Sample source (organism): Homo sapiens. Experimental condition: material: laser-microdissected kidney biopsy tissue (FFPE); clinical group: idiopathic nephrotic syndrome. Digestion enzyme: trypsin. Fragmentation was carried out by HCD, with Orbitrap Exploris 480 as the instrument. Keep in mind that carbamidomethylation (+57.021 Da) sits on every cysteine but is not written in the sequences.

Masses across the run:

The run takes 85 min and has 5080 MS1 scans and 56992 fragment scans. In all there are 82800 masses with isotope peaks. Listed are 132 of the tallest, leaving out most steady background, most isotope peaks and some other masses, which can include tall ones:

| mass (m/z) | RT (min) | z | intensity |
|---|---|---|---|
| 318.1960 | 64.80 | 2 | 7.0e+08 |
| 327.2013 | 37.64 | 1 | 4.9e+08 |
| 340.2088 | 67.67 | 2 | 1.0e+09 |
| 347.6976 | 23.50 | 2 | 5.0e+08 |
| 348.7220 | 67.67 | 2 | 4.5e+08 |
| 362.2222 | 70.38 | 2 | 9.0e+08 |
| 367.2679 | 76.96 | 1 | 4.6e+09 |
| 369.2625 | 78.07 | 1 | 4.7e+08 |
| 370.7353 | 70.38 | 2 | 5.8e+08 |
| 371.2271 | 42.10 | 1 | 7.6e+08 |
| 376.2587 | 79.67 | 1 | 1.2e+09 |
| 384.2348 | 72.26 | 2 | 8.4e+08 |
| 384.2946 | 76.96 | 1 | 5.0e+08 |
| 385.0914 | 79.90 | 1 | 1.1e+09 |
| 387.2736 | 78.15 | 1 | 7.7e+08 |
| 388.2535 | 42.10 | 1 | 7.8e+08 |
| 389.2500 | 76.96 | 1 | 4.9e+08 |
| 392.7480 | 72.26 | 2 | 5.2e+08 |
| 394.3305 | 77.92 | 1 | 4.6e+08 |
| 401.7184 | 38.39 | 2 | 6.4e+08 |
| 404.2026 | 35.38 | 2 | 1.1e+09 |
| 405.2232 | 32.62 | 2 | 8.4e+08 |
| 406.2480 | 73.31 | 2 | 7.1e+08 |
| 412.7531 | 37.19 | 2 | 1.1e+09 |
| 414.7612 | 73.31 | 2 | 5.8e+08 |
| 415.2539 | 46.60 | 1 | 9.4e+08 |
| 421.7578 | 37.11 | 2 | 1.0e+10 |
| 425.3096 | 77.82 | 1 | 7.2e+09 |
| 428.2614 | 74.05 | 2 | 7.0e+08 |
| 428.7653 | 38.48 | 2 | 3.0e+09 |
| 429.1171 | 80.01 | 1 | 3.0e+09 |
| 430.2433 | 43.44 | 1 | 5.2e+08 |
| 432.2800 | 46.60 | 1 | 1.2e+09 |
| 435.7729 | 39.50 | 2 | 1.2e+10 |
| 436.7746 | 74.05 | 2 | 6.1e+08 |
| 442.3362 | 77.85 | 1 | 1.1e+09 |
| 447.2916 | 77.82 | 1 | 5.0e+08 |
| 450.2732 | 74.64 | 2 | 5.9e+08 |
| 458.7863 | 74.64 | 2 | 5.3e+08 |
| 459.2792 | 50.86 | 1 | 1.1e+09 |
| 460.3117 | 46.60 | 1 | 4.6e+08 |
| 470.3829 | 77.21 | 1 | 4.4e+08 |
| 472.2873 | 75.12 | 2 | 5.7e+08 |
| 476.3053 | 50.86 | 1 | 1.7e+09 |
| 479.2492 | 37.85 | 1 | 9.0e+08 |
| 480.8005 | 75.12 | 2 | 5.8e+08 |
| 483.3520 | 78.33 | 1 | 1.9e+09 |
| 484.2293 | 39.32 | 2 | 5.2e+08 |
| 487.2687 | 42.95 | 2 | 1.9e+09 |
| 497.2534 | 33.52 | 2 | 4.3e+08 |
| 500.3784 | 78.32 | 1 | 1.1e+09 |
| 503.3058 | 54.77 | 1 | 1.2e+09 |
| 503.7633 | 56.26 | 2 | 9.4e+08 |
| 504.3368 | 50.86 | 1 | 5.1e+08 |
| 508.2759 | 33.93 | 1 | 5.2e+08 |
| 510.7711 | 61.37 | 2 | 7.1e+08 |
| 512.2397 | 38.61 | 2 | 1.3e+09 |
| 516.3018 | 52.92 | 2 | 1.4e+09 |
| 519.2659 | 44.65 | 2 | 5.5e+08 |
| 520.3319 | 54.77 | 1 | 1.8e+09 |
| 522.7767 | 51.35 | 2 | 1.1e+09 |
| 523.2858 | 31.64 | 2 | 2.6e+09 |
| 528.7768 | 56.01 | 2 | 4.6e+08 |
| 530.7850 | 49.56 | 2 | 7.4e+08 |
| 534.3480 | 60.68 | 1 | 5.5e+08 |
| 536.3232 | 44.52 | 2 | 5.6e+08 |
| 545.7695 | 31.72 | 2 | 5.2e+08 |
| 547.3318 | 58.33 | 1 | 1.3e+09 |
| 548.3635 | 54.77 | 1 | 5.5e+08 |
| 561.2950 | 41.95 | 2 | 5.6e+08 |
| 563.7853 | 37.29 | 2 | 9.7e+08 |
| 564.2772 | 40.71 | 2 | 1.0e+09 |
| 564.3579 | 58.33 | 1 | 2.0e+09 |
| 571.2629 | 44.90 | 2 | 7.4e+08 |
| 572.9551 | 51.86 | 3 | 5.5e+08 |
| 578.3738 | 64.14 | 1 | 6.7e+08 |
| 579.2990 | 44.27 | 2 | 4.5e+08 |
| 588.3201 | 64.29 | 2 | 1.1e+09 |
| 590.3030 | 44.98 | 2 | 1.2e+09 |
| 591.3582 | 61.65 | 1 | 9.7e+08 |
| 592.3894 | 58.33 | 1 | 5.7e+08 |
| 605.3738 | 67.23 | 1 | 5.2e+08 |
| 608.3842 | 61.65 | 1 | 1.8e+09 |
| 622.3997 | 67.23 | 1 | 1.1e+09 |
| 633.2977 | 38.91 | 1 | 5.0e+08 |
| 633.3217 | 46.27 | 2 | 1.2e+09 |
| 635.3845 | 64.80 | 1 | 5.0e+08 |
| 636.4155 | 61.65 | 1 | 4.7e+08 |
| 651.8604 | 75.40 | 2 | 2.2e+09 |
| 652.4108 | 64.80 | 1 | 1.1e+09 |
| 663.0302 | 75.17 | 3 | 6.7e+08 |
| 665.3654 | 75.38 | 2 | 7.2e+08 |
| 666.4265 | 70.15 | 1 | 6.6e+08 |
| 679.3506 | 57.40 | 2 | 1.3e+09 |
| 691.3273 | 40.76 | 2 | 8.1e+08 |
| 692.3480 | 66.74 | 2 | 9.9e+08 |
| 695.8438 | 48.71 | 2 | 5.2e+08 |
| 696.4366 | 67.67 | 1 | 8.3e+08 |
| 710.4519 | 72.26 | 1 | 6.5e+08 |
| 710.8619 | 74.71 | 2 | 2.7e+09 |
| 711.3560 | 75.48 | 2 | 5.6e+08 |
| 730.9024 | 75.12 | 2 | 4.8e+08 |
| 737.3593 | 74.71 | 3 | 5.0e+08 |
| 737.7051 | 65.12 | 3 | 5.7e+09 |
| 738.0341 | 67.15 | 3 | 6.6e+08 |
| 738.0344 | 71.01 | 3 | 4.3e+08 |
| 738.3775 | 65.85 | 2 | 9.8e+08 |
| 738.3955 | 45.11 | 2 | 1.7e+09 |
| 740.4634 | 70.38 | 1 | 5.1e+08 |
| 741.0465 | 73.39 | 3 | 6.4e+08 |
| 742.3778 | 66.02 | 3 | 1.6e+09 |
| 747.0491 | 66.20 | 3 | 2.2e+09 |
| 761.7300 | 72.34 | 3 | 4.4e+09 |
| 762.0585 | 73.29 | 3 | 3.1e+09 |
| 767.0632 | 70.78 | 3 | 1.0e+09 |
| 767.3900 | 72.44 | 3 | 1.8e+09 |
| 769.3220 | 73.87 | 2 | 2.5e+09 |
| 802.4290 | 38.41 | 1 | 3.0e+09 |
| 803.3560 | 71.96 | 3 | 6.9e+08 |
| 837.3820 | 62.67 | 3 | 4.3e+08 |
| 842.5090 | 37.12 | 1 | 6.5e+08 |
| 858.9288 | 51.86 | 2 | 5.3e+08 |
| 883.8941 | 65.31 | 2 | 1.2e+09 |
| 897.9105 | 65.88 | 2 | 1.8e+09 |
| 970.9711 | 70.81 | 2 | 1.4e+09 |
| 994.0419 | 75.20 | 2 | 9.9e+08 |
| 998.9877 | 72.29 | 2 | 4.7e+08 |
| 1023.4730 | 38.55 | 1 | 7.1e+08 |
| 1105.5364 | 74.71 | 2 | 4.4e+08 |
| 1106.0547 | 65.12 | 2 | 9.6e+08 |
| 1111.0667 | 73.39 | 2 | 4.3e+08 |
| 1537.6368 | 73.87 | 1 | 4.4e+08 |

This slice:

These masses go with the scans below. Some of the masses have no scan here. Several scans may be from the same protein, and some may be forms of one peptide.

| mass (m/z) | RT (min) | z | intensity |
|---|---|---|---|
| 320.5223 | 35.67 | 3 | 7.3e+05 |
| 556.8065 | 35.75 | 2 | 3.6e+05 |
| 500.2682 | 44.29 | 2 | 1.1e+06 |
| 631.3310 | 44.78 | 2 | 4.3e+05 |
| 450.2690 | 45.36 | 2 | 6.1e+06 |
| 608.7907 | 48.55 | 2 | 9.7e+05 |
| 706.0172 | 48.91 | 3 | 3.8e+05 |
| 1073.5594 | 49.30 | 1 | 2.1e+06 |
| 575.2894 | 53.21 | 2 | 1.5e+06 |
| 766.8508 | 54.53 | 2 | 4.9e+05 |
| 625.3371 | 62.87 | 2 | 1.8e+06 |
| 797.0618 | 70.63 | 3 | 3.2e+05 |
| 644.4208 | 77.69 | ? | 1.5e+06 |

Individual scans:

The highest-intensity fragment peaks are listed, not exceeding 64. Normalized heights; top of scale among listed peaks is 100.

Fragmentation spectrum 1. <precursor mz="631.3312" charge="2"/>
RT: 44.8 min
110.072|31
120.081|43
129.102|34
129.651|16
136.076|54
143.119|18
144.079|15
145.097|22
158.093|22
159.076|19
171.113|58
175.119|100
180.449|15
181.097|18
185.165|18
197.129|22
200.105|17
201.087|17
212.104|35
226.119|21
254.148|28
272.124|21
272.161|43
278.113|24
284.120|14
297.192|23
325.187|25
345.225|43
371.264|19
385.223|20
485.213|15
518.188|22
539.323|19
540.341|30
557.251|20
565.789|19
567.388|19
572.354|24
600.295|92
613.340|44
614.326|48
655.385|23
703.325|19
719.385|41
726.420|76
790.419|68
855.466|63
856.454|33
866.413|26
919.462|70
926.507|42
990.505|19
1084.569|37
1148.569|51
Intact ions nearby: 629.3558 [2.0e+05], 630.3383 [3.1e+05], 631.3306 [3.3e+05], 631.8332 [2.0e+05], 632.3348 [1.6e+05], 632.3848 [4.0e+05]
Ions assigned: y1+ at 175.119 | y3+ at 345.225 | y5+ at 572.354 | y6+ at 719.385 | y7+ at 790.419 | y8+ at 919.462 | y9+ at 990.505 | y11+ at 1148.569 | b2+ at 171.113 | b3+ at 272.161 | y1-NH3+ at 158.093 | y6-CH4SO+ at 655.385 | y8-CH4SO+ at 855.466 | y9-CH4SO+ at 926.507 | y11-CH4SO+ at 1084.569 | y11-H2O++ at 565.789 | b3-H2O+ at 254.148 | b4-H2O+ at 325.187 | a2+ at 143.119 | internal AEA at 272.124
Proposed peptide: IGTAEAM[Oxidation]NLGIR
Match confidence: 99%
From: 3-hydroxyisobutyrate dehydrogenase, mitochondrial (HIBADH, P31937)

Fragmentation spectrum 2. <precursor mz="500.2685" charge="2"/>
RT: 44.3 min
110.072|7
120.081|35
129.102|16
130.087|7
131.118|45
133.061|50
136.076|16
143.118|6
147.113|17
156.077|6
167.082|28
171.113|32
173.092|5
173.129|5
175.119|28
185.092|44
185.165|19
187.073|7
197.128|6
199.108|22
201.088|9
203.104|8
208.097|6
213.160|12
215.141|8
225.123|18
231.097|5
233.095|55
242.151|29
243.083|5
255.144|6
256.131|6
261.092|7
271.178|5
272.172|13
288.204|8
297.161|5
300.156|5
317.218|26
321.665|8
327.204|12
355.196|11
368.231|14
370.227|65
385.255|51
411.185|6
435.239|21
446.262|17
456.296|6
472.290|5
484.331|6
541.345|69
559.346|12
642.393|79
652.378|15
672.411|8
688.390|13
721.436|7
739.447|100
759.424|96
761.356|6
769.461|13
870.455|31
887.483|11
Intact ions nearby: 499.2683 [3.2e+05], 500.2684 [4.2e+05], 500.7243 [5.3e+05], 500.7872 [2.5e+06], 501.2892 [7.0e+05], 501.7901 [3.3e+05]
Ions assigned: y1+ at 175.119 | y2+ at 288.204 | y3+ at 385.255 | y5+ at 541.345 | y5++ at 271.178 | y6+ at 642.393 | y7+ at 739.447 | y7++ at 370.227 | b2+ at 261.092 | y3-NH3+ at 368.231 | y7-H2O+ at 721.436 | b2-H2O+ at 243.083 | a2+ at 233.095 | internal PTG at 256.131 | internal PTGV at 355.196
Proposed peptide: EMPTGVPLR
Match confidence: 99%
From: Diamine oxidase [copper-containing] (AOC1, P19801)

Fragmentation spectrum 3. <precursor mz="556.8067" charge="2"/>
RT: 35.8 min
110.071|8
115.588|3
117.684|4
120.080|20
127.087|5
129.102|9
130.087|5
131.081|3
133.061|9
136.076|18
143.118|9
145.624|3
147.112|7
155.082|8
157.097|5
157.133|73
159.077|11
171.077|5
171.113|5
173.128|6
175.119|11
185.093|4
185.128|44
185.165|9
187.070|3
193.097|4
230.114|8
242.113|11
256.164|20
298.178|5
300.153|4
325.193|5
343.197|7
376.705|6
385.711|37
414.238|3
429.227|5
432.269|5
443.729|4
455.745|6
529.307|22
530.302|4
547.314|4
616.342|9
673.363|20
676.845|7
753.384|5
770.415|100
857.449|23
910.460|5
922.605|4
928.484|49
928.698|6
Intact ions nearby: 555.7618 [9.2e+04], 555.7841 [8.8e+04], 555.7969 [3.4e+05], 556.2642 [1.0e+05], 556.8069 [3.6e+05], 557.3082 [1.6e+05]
Ions assigned: y1+ at 175.119 | y5+ at 529.307 | y6+ at 616.342 | y7+ at 673.363 | y8+ at 770.415 | y8++ at 385.711 | y9+ at 857.449 | y9++ at 429.227 | y10+ at 928.484 | b2+ at 185.128 | b3+ at 256.164 | b4+ at 343.197 | y8-NH3+ at 753.384 | y8-H2O++ at 376.705 | y10-H2O++ at 455.745 | a2+ at 157.133 | internal PG-CO at 127.087 | internal AS-CO at 131.081 | internal LG-CO at 143.118 | internal PG at 155.082 | internal SP-CO at 157.097 | internal AS at 159.077 | internal LG at 171.113 | internal SP at 185.093 | internal SPG at 242.113 | internal PSL at 298.178
Proposed peptide: AIASPGSPSLGR
Match confidence: 99%
From: Tensin-1 (TNS1, Q9HBL0)

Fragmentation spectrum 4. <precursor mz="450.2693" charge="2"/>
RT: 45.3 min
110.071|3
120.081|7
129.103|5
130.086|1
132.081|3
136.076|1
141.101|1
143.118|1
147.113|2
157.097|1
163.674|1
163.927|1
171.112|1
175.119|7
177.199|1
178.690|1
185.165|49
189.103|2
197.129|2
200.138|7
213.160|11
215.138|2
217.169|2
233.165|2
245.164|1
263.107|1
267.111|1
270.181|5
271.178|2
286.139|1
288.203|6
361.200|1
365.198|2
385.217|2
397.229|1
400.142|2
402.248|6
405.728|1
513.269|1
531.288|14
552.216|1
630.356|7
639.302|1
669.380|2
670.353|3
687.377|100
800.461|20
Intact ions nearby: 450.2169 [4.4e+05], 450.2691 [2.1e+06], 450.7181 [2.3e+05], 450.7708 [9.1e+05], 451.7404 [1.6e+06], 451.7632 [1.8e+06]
Ions assigned: y1+ at 175.119 | y2+ at 288.203 | y3+ at 402.248 | y4+ at 531.288 | y5+ at 630.356 | y6+ at 687.377 | y7+ at 800.461 | b2+ at 213.160 | b3+ at 270.181 | y2-NH3+ at 271.178 | y3-NH3+ at 385.217 | y6-NH3+ at 670.353 | a2+ at 185.165 | internal GV-CO at 129.103 | internal LG-CO at 143.118 | internal GV at 157.097 | internal LG at 171.112 | internal GVE at 286.139
Proposed peptide: VLGVENLR
Match confidence: 99%
From: Choline dehydrogenase, mitochondrial (CHDH, Q8NE62)

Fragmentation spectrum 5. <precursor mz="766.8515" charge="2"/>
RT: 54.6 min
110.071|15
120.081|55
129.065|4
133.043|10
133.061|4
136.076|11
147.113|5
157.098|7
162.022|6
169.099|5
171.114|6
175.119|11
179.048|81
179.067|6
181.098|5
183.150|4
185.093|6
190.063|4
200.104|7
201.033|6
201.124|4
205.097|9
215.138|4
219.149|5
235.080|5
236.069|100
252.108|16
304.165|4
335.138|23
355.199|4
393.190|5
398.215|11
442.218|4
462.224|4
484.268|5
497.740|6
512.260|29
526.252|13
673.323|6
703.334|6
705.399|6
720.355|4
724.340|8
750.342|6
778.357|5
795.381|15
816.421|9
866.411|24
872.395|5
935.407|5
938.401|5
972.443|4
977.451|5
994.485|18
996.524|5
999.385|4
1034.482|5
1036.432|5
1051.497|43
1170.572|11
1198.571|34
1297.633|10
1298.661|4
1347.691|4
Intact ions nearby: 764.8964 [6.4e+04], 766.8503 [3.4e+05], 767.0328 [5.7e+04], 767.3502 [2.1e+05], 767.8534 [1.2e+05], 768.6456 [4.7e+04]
Ions assigned: y1+ at 179.048 | y2+ at 236.069 | y3+ at 335.138 | b3+ at 398.215 | b4+ at 512.260 | b6+ at 724.340 | b7+ at 795.381 | b8+ at 866.411 | b9+ at 994.485 | b9++ at 497.740 | b10+ at 1051.497 | b10++ at 526.252 | b11+ at 1198.571 | b12+ at 1297.633 | b7-NH3+ at 778.357 | b9-NH3+ at 977.451 | b10-NH3+ at 1034.482 | a4+ at 484.268 | a11+ at 1170.572 | internal VG at 157.098 | internal AQ at 200.104 | internal GF at 205.097 | internal HN at 252.108 | internal GFV at 304.165 | immonium H at 110.071 | immonium F at 120.081 | immonium C(cam) at 133.043
Proposed peptide: FLHNPDAAQGFVGC
Match confidence: 99%
From: Methanethiol oxidase (SELENBP1, Q13228)

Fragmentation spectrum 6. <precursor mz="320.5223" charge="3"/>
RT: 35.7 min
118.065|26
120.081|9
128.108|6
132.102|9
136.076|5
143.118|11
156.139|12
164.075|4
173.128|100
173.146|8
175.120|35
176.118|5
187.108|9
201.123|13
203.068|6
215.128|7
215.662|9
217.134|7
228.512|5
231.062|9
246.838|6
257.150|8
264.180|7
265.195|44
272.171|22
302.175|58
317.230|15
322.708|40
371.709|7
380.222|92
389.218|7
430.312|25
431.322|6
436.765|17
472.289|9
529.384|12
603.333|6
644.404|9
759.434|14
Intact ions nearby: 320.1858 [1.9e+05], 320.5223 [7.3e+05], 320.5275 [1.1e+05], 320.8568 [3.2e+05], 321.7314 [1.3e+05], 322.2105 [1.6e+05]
Ions assigned: y1+ at 175.120 | y2+ at 317.230 | y3+ at 430.312 | y3++ at 215.662 | y4+ at 529.384 | y4++ at 265.195 | y5+ at 644.404 | y5++ at 322.708 | y6+ at 759.434 | y6++ at 380.222 | y7++ at 436.765 | b2+ at 201.123 | y6-NH3++ at 371.709 | a2+ at 173.128 | internal DD-CO at 203.068 | internal DD at 231.062
Proposed peptide: SLDDVIK[Methyl]R
Match confidence: 90%
From: Aldehyde dehydrogenase 1A1 (ALDH1A1, P00352)

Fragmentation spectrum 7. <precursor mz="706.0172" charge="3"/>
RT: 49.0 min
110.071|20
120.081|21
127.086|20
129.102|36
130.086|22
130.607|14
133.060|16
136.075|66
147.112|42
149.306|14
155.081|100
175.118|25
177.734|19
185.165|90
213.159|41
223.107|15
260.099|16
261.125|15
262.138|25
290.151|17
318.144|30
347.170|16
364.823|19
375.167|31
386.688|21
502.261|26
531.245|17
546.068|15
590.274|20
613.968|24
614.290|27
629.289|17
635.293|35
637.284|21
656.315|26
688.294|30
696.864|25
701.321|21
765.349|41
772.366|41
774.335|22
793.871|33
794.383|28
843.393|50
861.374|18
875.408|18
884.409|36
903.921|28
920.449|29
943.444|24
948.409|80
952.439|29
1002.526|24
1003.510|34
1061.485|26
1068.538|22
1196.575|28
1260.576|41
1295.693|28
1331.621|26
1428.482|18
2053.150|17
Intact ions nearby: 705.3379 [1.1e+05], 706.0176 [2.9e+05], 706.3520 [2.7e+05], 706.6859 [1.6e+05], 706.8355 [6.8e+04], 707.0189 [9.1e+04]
Ions assigned: y1+ at 147.112 | y2+ at 262.138 | y5+ at 637.284 | y6+ at 774.335 | y7+ at 861.374 | y8+ at 948.409 | y9+ at 1061.485 | y9++ at 531.245 | y12+ at 1260.576 | y13+ at 1331.621 | y16++ at 793.871 | y17++ at 875.408 | y18++ at 903.921 | y19++ at 952.439 | y19+++ at 635.293 | b2+ at 213.159 | y1-H2O+ at 129.102 | y1-NH3+ at 130.086 | y8-CH4SO+ at 884.409 | y19-CH4SO++ at 920.449 | y19-H2O++ at 943.444 | a2+ at 185.165 | internal PGY at 318.144 | internal PGYG at 375.167 | immonium H at 110.071 | immonium Y at 136.075
Proposed peptide: IVPGYGPTAGAAISSHM[Oxidation]DIDK
Match confidence: 99%
From: Aldehyde dehydrogenase 1A1 (ALDH1A1, P00352)

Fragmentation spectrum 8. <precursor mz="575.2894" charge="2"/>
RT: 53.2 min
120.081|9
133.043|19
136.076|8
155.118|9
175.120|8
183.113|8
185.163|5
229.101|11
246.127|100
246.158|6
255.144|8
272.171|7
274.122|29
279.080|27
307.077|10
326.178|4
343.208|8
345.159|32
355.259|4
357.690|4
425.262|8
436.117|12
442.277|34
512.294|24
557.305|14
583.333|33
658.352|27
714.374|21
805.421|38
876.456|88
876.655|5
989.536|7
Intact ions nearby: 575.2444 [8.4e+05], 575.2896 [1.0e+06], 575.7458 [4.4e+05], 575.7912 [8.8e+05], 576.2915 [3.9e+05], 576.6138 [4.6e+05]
Ions assigned: y1+ at 175.120 | y2+ at 272.171 | y3+ at 343.208 | y4+ at 442.277 | y5+ at 557.305 | y6+ at 658.352 | y7+ at 805.421 | y8+ at 876.456 | y9+ at 989.536 | b2+ at 274.122 | b3+ at 345.159 | y2-NH3+ at 255.144 | y3-NH3+ at 326.178 | a1+ at 133.043 | a2+ at 246.127 | immonium F at 120.081
Proposed peptide: CLAFTDVAPR
Match confidence: 99%
From: Diamine oxidase [copper-containing] (AOC1, P19801)

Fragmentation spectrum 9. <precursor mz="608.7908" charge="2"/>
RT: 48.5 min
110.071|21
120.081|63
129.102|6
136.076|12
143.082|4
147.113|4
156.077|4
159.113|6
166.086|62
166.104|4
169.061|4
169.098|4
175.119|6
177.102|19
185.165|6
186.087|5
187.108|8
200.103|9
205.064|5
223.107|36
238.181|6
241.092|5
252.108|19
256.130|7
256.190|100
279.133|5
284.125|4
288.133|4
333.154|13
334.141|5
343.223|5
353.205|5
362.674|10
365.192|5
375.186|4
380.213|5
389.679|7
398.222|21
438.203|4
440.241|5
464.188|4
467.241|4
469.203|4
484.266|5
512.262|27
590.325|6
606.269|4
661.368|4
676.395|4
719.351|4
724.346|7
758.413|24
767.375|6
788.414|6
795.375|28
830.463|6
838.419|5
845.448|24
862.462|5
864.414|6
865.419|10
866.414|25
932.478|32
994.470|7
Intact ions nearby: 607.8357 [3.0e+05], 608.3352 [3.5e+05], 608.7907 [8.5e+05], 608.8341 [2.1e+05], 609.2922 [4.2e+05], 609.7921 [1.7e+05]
Compared with scan 5, this peptide measures about 316.12 Da lighter. Shared peaks include that scan's b3+, b4+, b6+, b7+, b8+ and b9+.
Ions assigned: y1+ at 166.086 | y2+ at 223.107 | b3+ at 398.222 | b4+ at 512.262 | b6+ at 724.346 | b6++ at 362.674 | b7+ at 795.375 | b8+ at 866.414 | b9+ at 994.470 | y3-H2O+ at 333.154 | y3-NH3+ at 334.141 | b3-H2O+ at 380.213 | b7-NH3++ at 389.679 | a4+ at 484.266 | a8+ at 838.419 | internal AA at 143.082 | internal QG at 186.087 | internal AQ at 200.103 | internal HN at 252.108 | internal PDA at 284.125 | internal LHN at 365.192 | internal HNPD at 464.188 | immonium H at 110.071 | immonium F at 120.081
Proposed peptide: FLHNPDAAQGF
Match confidence: 99%
From: Methanethiol oxidase (SELENBP1, Q13228)

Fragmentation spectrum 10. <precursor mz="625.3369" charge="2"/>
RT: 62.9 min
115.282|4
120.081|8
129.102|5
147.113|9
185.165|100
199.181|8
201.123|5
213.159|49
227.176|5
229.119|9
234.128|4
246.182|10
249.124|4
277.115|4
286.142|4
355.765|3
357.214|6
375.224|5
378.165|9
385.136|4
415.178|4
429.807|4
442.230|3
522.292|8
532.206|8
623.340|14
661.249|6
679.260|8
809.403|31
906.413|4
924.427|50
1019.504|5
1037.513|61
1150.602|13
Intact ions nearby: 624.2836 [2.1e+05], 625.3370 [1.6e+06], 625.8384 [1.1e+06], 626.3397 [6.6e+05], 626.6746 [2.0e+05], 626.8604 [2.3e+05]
Ions assigned: y1+ at 147.113 | y2+ at 246.182 | y3+ at 375.224 | y4+ at 522.292 | y5+ at 623.340 | y7+ at 809.403 | y8+ at 924.427 | y9+ at 1037.513 | y10+ at 1150.602 | b2+ at 213.159 | y1-H2O+ at 129.102 | y3-H2O+ at 357.214 | y8-H2O+ at 906.413 | y9-H2O+ at 1019.504 | a2+ at 185.165 | internal LL-CO at 199.181 | internal LD-CO at 201.123 | internal LL at 227.176 | internal LD at 229.119 | internal TF at 249.124 | internal LDG at 286.142 | internal ETF at 378.165 | immonium F at 120.081
Proposed peptide: VLLDGETFEVK
Match confidence: 99%
From: Methanethiol oxidase (SELENBP1, Q13228)

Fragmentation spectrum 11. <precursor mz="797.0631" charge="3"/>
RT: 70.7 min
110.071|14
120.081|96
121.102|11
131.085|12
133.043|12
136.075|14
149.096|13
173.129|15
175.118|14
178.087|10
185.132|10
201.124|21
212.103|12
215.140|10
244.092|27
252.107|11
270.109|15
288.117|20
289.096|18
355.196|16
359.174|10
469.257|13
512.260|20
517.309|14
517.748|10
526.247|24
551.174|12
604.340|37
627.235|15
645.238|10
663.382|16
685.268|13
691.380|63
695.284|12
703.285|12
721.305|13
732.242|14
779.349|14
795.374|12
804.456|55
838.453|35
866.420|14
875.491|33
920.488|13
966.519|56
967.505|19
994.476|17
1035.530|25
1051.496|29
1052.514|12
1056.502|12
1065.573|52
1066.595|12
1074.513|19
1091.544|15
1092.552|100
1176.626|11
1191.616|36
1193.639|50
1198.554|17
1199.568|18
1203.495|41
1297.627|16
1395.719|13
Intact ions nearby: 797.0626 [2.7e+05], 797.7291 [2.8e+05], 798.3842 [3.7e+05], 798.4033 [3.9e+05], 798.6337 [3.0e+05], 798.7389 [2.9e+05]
Relative to scan 5, the neutral mass is about 856.48 Da heavier. Recurring here: scan 5's b4+, b7+, b8+, b9+, b10+, b10++, b11+ and b12+. Moved by the same mass: scan 5's y1+ to 1035.530 (y9+ here), y2+ to 1092.552 (y10+ here), y3+ to 1191.616 (y11+ here).
Ions assigned: y1+ at 175.118 | y4+ at 517.309 | y5+ at 604.340 | y6+ at 691.380 | y7+ at 804.456 | y8+ at 875.491 | y9+ at 1035.530 | y10+ at 1092.552 | y11+ at 1191.616 | y13+ at 1395.719 | b4+ at 512.260 | b7+ at 795.374 | b8+ at 866.420 | b9+ at 994.476 | b10+ at 1051.496 | b10++ at 526.247 | b11+ at 1198.554 | b12+ at 1297.627 | y20-NH3++ at 1056.502 | b10-NH3++ at 517.748 | internal LS-CO at 173.129 | internal LS at 201.124 | internal NP at 212.103 | internal TI at 215.140 | internal HN at 252.107 | internal GCA at 289.096 | immonium H at 110.071 | immonium F at 120.081 | immonium C(cam) at 133.043
Proposed peptide: FLHNPDAAQGFVGCALSSTIQR
Match confidence: 99%
From: Methanethiol oxidase (SELENBP1, Q13228)

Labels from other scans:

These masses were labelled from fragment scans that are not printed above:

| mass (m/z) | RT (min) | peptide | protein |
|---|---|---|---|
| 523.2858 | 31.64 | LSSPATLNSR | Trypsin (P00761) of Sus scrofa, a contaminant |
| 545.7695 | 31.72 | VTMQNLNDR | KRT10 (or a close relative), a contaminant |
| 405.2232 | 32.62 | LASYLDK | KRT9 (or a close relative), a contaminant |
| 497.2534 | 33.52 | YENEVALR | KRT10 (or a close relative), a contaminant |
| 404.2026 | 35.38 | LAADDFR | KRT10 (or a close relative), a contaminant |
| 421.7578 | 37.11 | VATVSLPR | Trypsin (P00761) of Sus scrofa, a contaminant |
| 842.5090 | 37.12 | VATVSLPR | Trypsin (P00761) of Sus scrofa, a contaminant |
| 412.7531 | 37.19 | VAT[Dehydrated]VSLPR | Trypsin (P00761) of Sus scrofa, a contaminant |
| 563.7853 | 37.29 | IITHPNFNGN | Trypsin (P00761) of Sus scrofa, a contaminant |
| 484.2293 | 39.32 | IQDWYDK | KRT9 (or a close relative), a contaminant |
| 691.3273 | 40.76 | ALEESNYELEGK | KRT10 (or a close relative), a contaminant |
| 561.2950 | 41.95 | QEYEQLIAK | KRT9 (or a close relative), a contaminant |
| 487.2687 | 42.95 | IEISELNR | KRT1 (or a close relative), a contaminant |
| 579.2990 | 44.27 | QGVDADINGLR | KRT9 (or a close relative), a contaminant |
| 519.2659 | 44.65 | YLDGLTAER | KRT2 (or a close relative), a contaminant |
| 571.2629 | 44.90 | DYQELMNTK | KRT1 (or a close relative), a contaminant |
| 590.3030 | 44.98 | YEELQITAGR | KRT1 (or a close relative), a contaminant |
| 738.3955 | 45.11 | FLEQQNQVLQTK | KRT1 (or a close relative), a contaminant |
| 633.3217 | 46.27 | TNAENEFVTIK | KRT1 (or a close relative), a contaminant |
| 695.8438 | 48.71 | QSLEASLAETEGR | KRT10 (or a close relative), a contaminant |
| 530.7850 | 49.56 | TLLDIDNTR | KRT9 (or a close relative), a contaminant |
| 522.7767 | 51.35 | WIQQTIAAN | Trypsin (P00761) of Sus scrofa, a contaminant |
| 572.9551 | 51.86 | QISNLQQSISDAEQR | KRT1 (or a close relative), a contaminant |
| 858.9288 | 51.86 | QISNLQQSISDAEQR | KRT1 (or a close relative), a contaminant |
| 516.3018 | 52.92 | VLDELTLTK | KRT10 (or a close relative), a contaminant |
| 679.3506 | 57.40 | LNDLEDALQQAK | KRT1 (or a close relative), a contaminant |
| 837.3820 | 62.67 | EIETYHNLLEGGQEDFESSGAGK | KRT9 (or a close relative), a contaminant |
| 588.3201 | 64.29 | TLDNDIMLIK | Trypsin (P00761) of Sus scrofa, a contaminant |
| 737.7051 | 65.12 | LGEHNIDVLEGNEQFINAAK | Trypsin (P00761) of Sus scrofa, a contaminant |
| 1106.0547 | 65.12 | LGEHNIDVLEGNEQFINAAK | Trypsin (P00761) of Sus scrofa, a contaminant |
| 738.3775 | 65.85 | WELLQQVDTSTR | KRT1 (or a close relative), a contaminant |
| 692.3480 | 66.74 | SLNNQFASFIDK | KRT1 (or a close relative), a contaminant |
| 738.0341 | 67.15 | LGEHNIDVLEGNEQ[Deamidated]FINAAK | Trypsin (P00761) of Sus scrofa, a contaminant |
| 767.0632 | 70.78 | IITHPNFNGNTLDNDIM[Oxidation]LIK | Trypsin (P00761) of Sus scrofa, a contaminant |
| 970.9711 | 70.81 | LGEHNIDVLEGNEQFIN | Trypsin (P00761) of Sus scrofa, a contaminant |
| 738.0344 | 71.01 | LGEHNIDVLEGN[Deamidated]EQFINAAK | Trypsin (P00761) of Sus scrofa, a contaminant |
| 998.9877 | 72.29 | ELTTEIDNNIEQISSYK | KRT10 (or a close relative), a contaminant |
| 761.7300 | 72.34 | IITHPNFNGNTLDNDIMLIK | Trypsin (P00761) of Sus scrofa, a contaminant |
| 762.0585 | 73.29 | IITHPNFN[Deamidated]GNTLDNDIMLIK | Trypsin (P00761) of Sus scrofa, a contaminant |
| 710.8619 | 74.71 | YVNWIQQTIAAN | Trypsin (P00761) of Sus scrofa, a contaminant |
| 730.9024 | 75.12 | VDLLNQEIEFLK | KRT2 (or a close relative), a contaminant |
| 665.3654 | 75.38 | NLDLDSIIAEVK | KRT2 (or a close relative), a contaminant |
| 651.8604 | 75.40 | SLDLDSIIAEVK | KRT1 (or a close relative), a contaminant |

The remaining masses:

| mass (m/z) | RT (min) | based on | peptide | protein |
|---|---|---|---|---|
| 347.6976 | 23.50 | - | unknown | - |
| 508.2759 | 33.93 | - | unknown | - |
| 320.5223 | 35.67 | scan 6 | SLDDVIK[Methyl]R | ALDH1A1 |
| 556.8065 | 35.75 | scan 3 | AIASPGSPSLGR | TNS1 |
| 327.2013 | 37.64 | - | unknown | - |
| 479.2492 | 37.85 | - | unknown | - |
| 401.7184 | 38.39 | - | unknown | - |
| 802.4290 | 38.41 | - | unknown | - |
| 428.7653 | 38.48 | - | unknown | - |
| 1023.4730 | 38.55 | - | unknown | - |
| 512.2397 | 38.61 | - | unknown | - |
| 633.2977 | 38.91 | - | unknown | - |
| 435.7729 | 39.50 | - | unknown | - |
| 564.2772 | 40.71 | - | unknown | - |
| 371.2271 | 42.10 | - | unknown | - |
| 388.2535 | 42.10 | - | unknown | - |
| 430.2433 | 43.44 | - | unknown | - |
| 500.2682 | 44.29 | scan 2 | EMPTGVPLR | AOC1 |
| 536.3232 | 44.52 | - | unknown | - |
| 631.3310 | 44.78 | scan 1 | IGTAEAM[Oxidation]NLGIR | HIBADH |
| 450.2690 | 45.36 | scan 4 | VLGVENLR | CHDH |
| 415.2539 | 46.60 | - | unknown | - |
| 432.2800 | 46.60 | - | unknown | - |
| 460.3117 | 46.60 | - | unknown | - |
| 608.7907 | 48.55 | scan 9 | FLHNPDAAQGF | SELENBP1 |
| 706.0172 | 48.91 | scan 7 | IVPGYGPTAGAAISSHM[Oxidation]DIDK | ALDH1A1 |
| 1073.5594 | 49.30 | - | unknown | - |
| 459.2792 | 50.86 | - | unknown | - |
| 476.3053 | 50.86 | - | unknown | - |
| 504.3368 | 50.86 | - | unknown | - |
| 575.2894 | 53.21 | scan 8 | CLAFTDVAPR | AOC1 |
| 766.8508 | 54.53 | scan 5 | FLHNPDAAQGFVGC | SELENBP1 |
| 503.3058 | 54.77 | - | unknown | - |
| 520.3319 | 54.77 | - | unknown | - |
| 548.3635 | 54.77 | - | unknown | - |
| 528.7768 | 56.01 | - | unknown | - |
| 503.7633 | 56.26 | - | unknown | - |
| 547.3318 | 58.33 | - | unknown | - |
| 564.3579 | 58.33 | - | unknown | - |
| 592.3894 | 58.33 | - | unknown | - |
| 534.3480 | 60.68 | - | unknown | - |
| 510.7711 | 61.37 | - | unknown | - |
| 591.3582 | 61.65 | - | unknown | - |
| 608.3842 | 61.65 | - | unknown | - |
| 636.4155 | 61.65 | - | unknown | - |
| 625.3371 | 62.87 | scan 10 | VLLDGETFEVK | SELENBP1 |
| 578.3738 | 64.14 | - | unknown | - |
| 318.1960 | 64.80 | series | probably a PEG-type polymer or detergent, one of a series 44.026 Da apart in neutral mass | - |
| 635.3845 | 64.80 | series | probably a PEG-type polymer or detergent, one of a series 44.026 Da apart in neutral mass | - |
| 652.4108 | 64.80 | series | probably a PEG-type polymer or detergent, one of a series 44.026 Da apart in neutral mass | - |
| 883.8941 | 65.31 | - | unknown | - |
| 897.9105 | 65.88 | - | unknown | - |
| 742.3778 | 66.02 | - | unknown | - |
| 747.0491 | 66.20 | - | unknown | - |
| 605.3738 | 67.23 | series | probably a PEG-type polymer or detergent, one of a series 44.026 Da apart in neutral mass | - |
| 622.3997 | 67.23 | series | probably a PEG-type polymer or detergent, one of a series 44.026 Da apart in neutral mass | - |
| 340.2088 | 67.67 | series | probably a PEG-type polymer or detergent, one of a series 44.026 Da apart in neutral mass | - |
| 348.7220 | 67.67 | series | probably a PEG-type polymer or detergent, one of a series 44.026 Da apart in neutral mass | - |
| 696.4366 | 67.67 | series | probably a PEG-type polymer or detergent, one of a series 44.026 Da apart in neutral mass | - |
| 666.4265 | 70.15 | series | probably a PEG-type polymer or detergent, one of a series 44.026 Da apart in neutral mass | - |
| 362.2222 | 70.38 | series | probably a PEG-type polymer or detergent, one of a series 44.026 Da apart in neutral mass | - |
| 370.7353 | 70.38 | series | probably a PEG-type polymer or detergent, one of a series 44.026 Da apart in neutral mass | - |
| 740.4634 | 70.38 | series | probably a PEG-type polymer or detergent, one of a series 44.026 Da apart in neutral mass | - |
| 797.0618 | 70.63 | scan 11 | FLHNPDAAQGFVGCALSSTIQR | SELENBP1 |
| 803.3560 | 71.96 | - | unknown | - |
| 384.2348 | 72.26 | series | probably a PEG-type polymer or detergent, one of a series 44.026 Da apart in neutral mass | - |
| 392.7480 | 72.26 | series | probably a PEG-type polymer or detergent, one of a series 44.026 Da apart in neutral mass | - |
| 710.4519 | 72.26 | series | probably a PEG-type polymer or detergent, one of a series 44.026 Da apart in neutral mass | - |
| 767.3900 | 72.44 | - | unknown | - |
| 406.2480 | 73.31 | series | probably a PEG-type polymer or detergent, one of a series 44.026 Da apart in neutral mass | - |
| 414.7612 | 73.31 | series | probably a PEG-type polymer or detergent, one of a series 44.026 Da apart in neutral mass | - |
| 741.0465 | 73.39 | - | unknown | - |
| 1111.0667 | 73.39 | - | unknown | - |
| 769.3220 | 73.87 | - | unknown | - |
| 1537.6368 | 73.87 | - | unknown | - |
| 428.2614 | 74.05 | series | probably a PEG-type polymer or detergent, one of a series 44.026 Da apart in neutral mass | - |
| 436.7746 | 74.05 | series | probably a PEG-type polymer or detergent, one of a series 44.026 Da apart in neutral mass | - |
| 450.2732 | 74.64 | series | probably a PEG-type polymer or detergent, one of a series 44.026 Da apart in neutral mass | - |
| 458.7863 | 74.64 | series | probably a PEG-type polymer or detergent, one of a series 44.026 Da apart in neutral mass | - |
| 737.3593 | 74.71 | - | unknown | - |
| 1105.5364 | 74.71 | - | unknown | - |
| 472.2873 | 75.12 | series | probably a PEG-type polymer or detergent, one of a series 44.026 Da apart in neutral mass | - |
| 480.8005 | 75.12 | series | probably a PEG-type polymer or detergent, one of a series 44.026 Da apart in neutral mass | - |
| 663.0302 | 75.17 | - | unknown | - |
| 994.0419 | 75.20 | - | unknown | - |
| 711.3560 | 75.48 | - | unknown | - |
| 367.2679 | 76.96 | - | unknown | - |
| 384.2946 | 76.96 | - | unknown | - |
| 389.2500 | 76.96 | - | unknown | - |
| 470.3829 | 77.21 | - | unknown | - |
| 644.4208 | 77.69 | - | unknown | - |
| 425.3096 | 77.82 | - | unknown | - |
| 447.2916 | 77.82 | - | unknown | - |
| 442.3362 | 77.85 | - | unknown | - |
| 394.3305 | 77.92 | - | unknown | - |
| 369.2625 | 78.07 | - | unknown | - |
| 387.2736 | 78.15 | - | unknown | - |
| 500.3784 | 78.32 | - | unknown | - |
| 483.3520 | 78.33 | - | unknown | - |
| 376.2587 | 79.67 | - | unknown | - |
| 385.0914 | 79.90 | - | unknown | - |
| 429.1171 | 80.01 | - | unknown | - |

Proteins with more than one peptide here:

- Scans 2 and 8: 2 peptides of Diamine oxidase [copper-containing] (AOC1, P19801). These scans cover residues 181-190 and 420-428 of its 751 residues.
- Scans 5, 9, 10 and 11: 4 peptides of Methanethiol oxidase (SELENBP1, Q13228). These scans cover residues 164-174 and 255-276 of its 472 residues.
- Scans 6 and 7: 2 peptides of Aldehyde dehydrogenase 1A1 (ALDH1A1, P00352). These scans cover residues 221-241 and 413-420 of its 501 residues.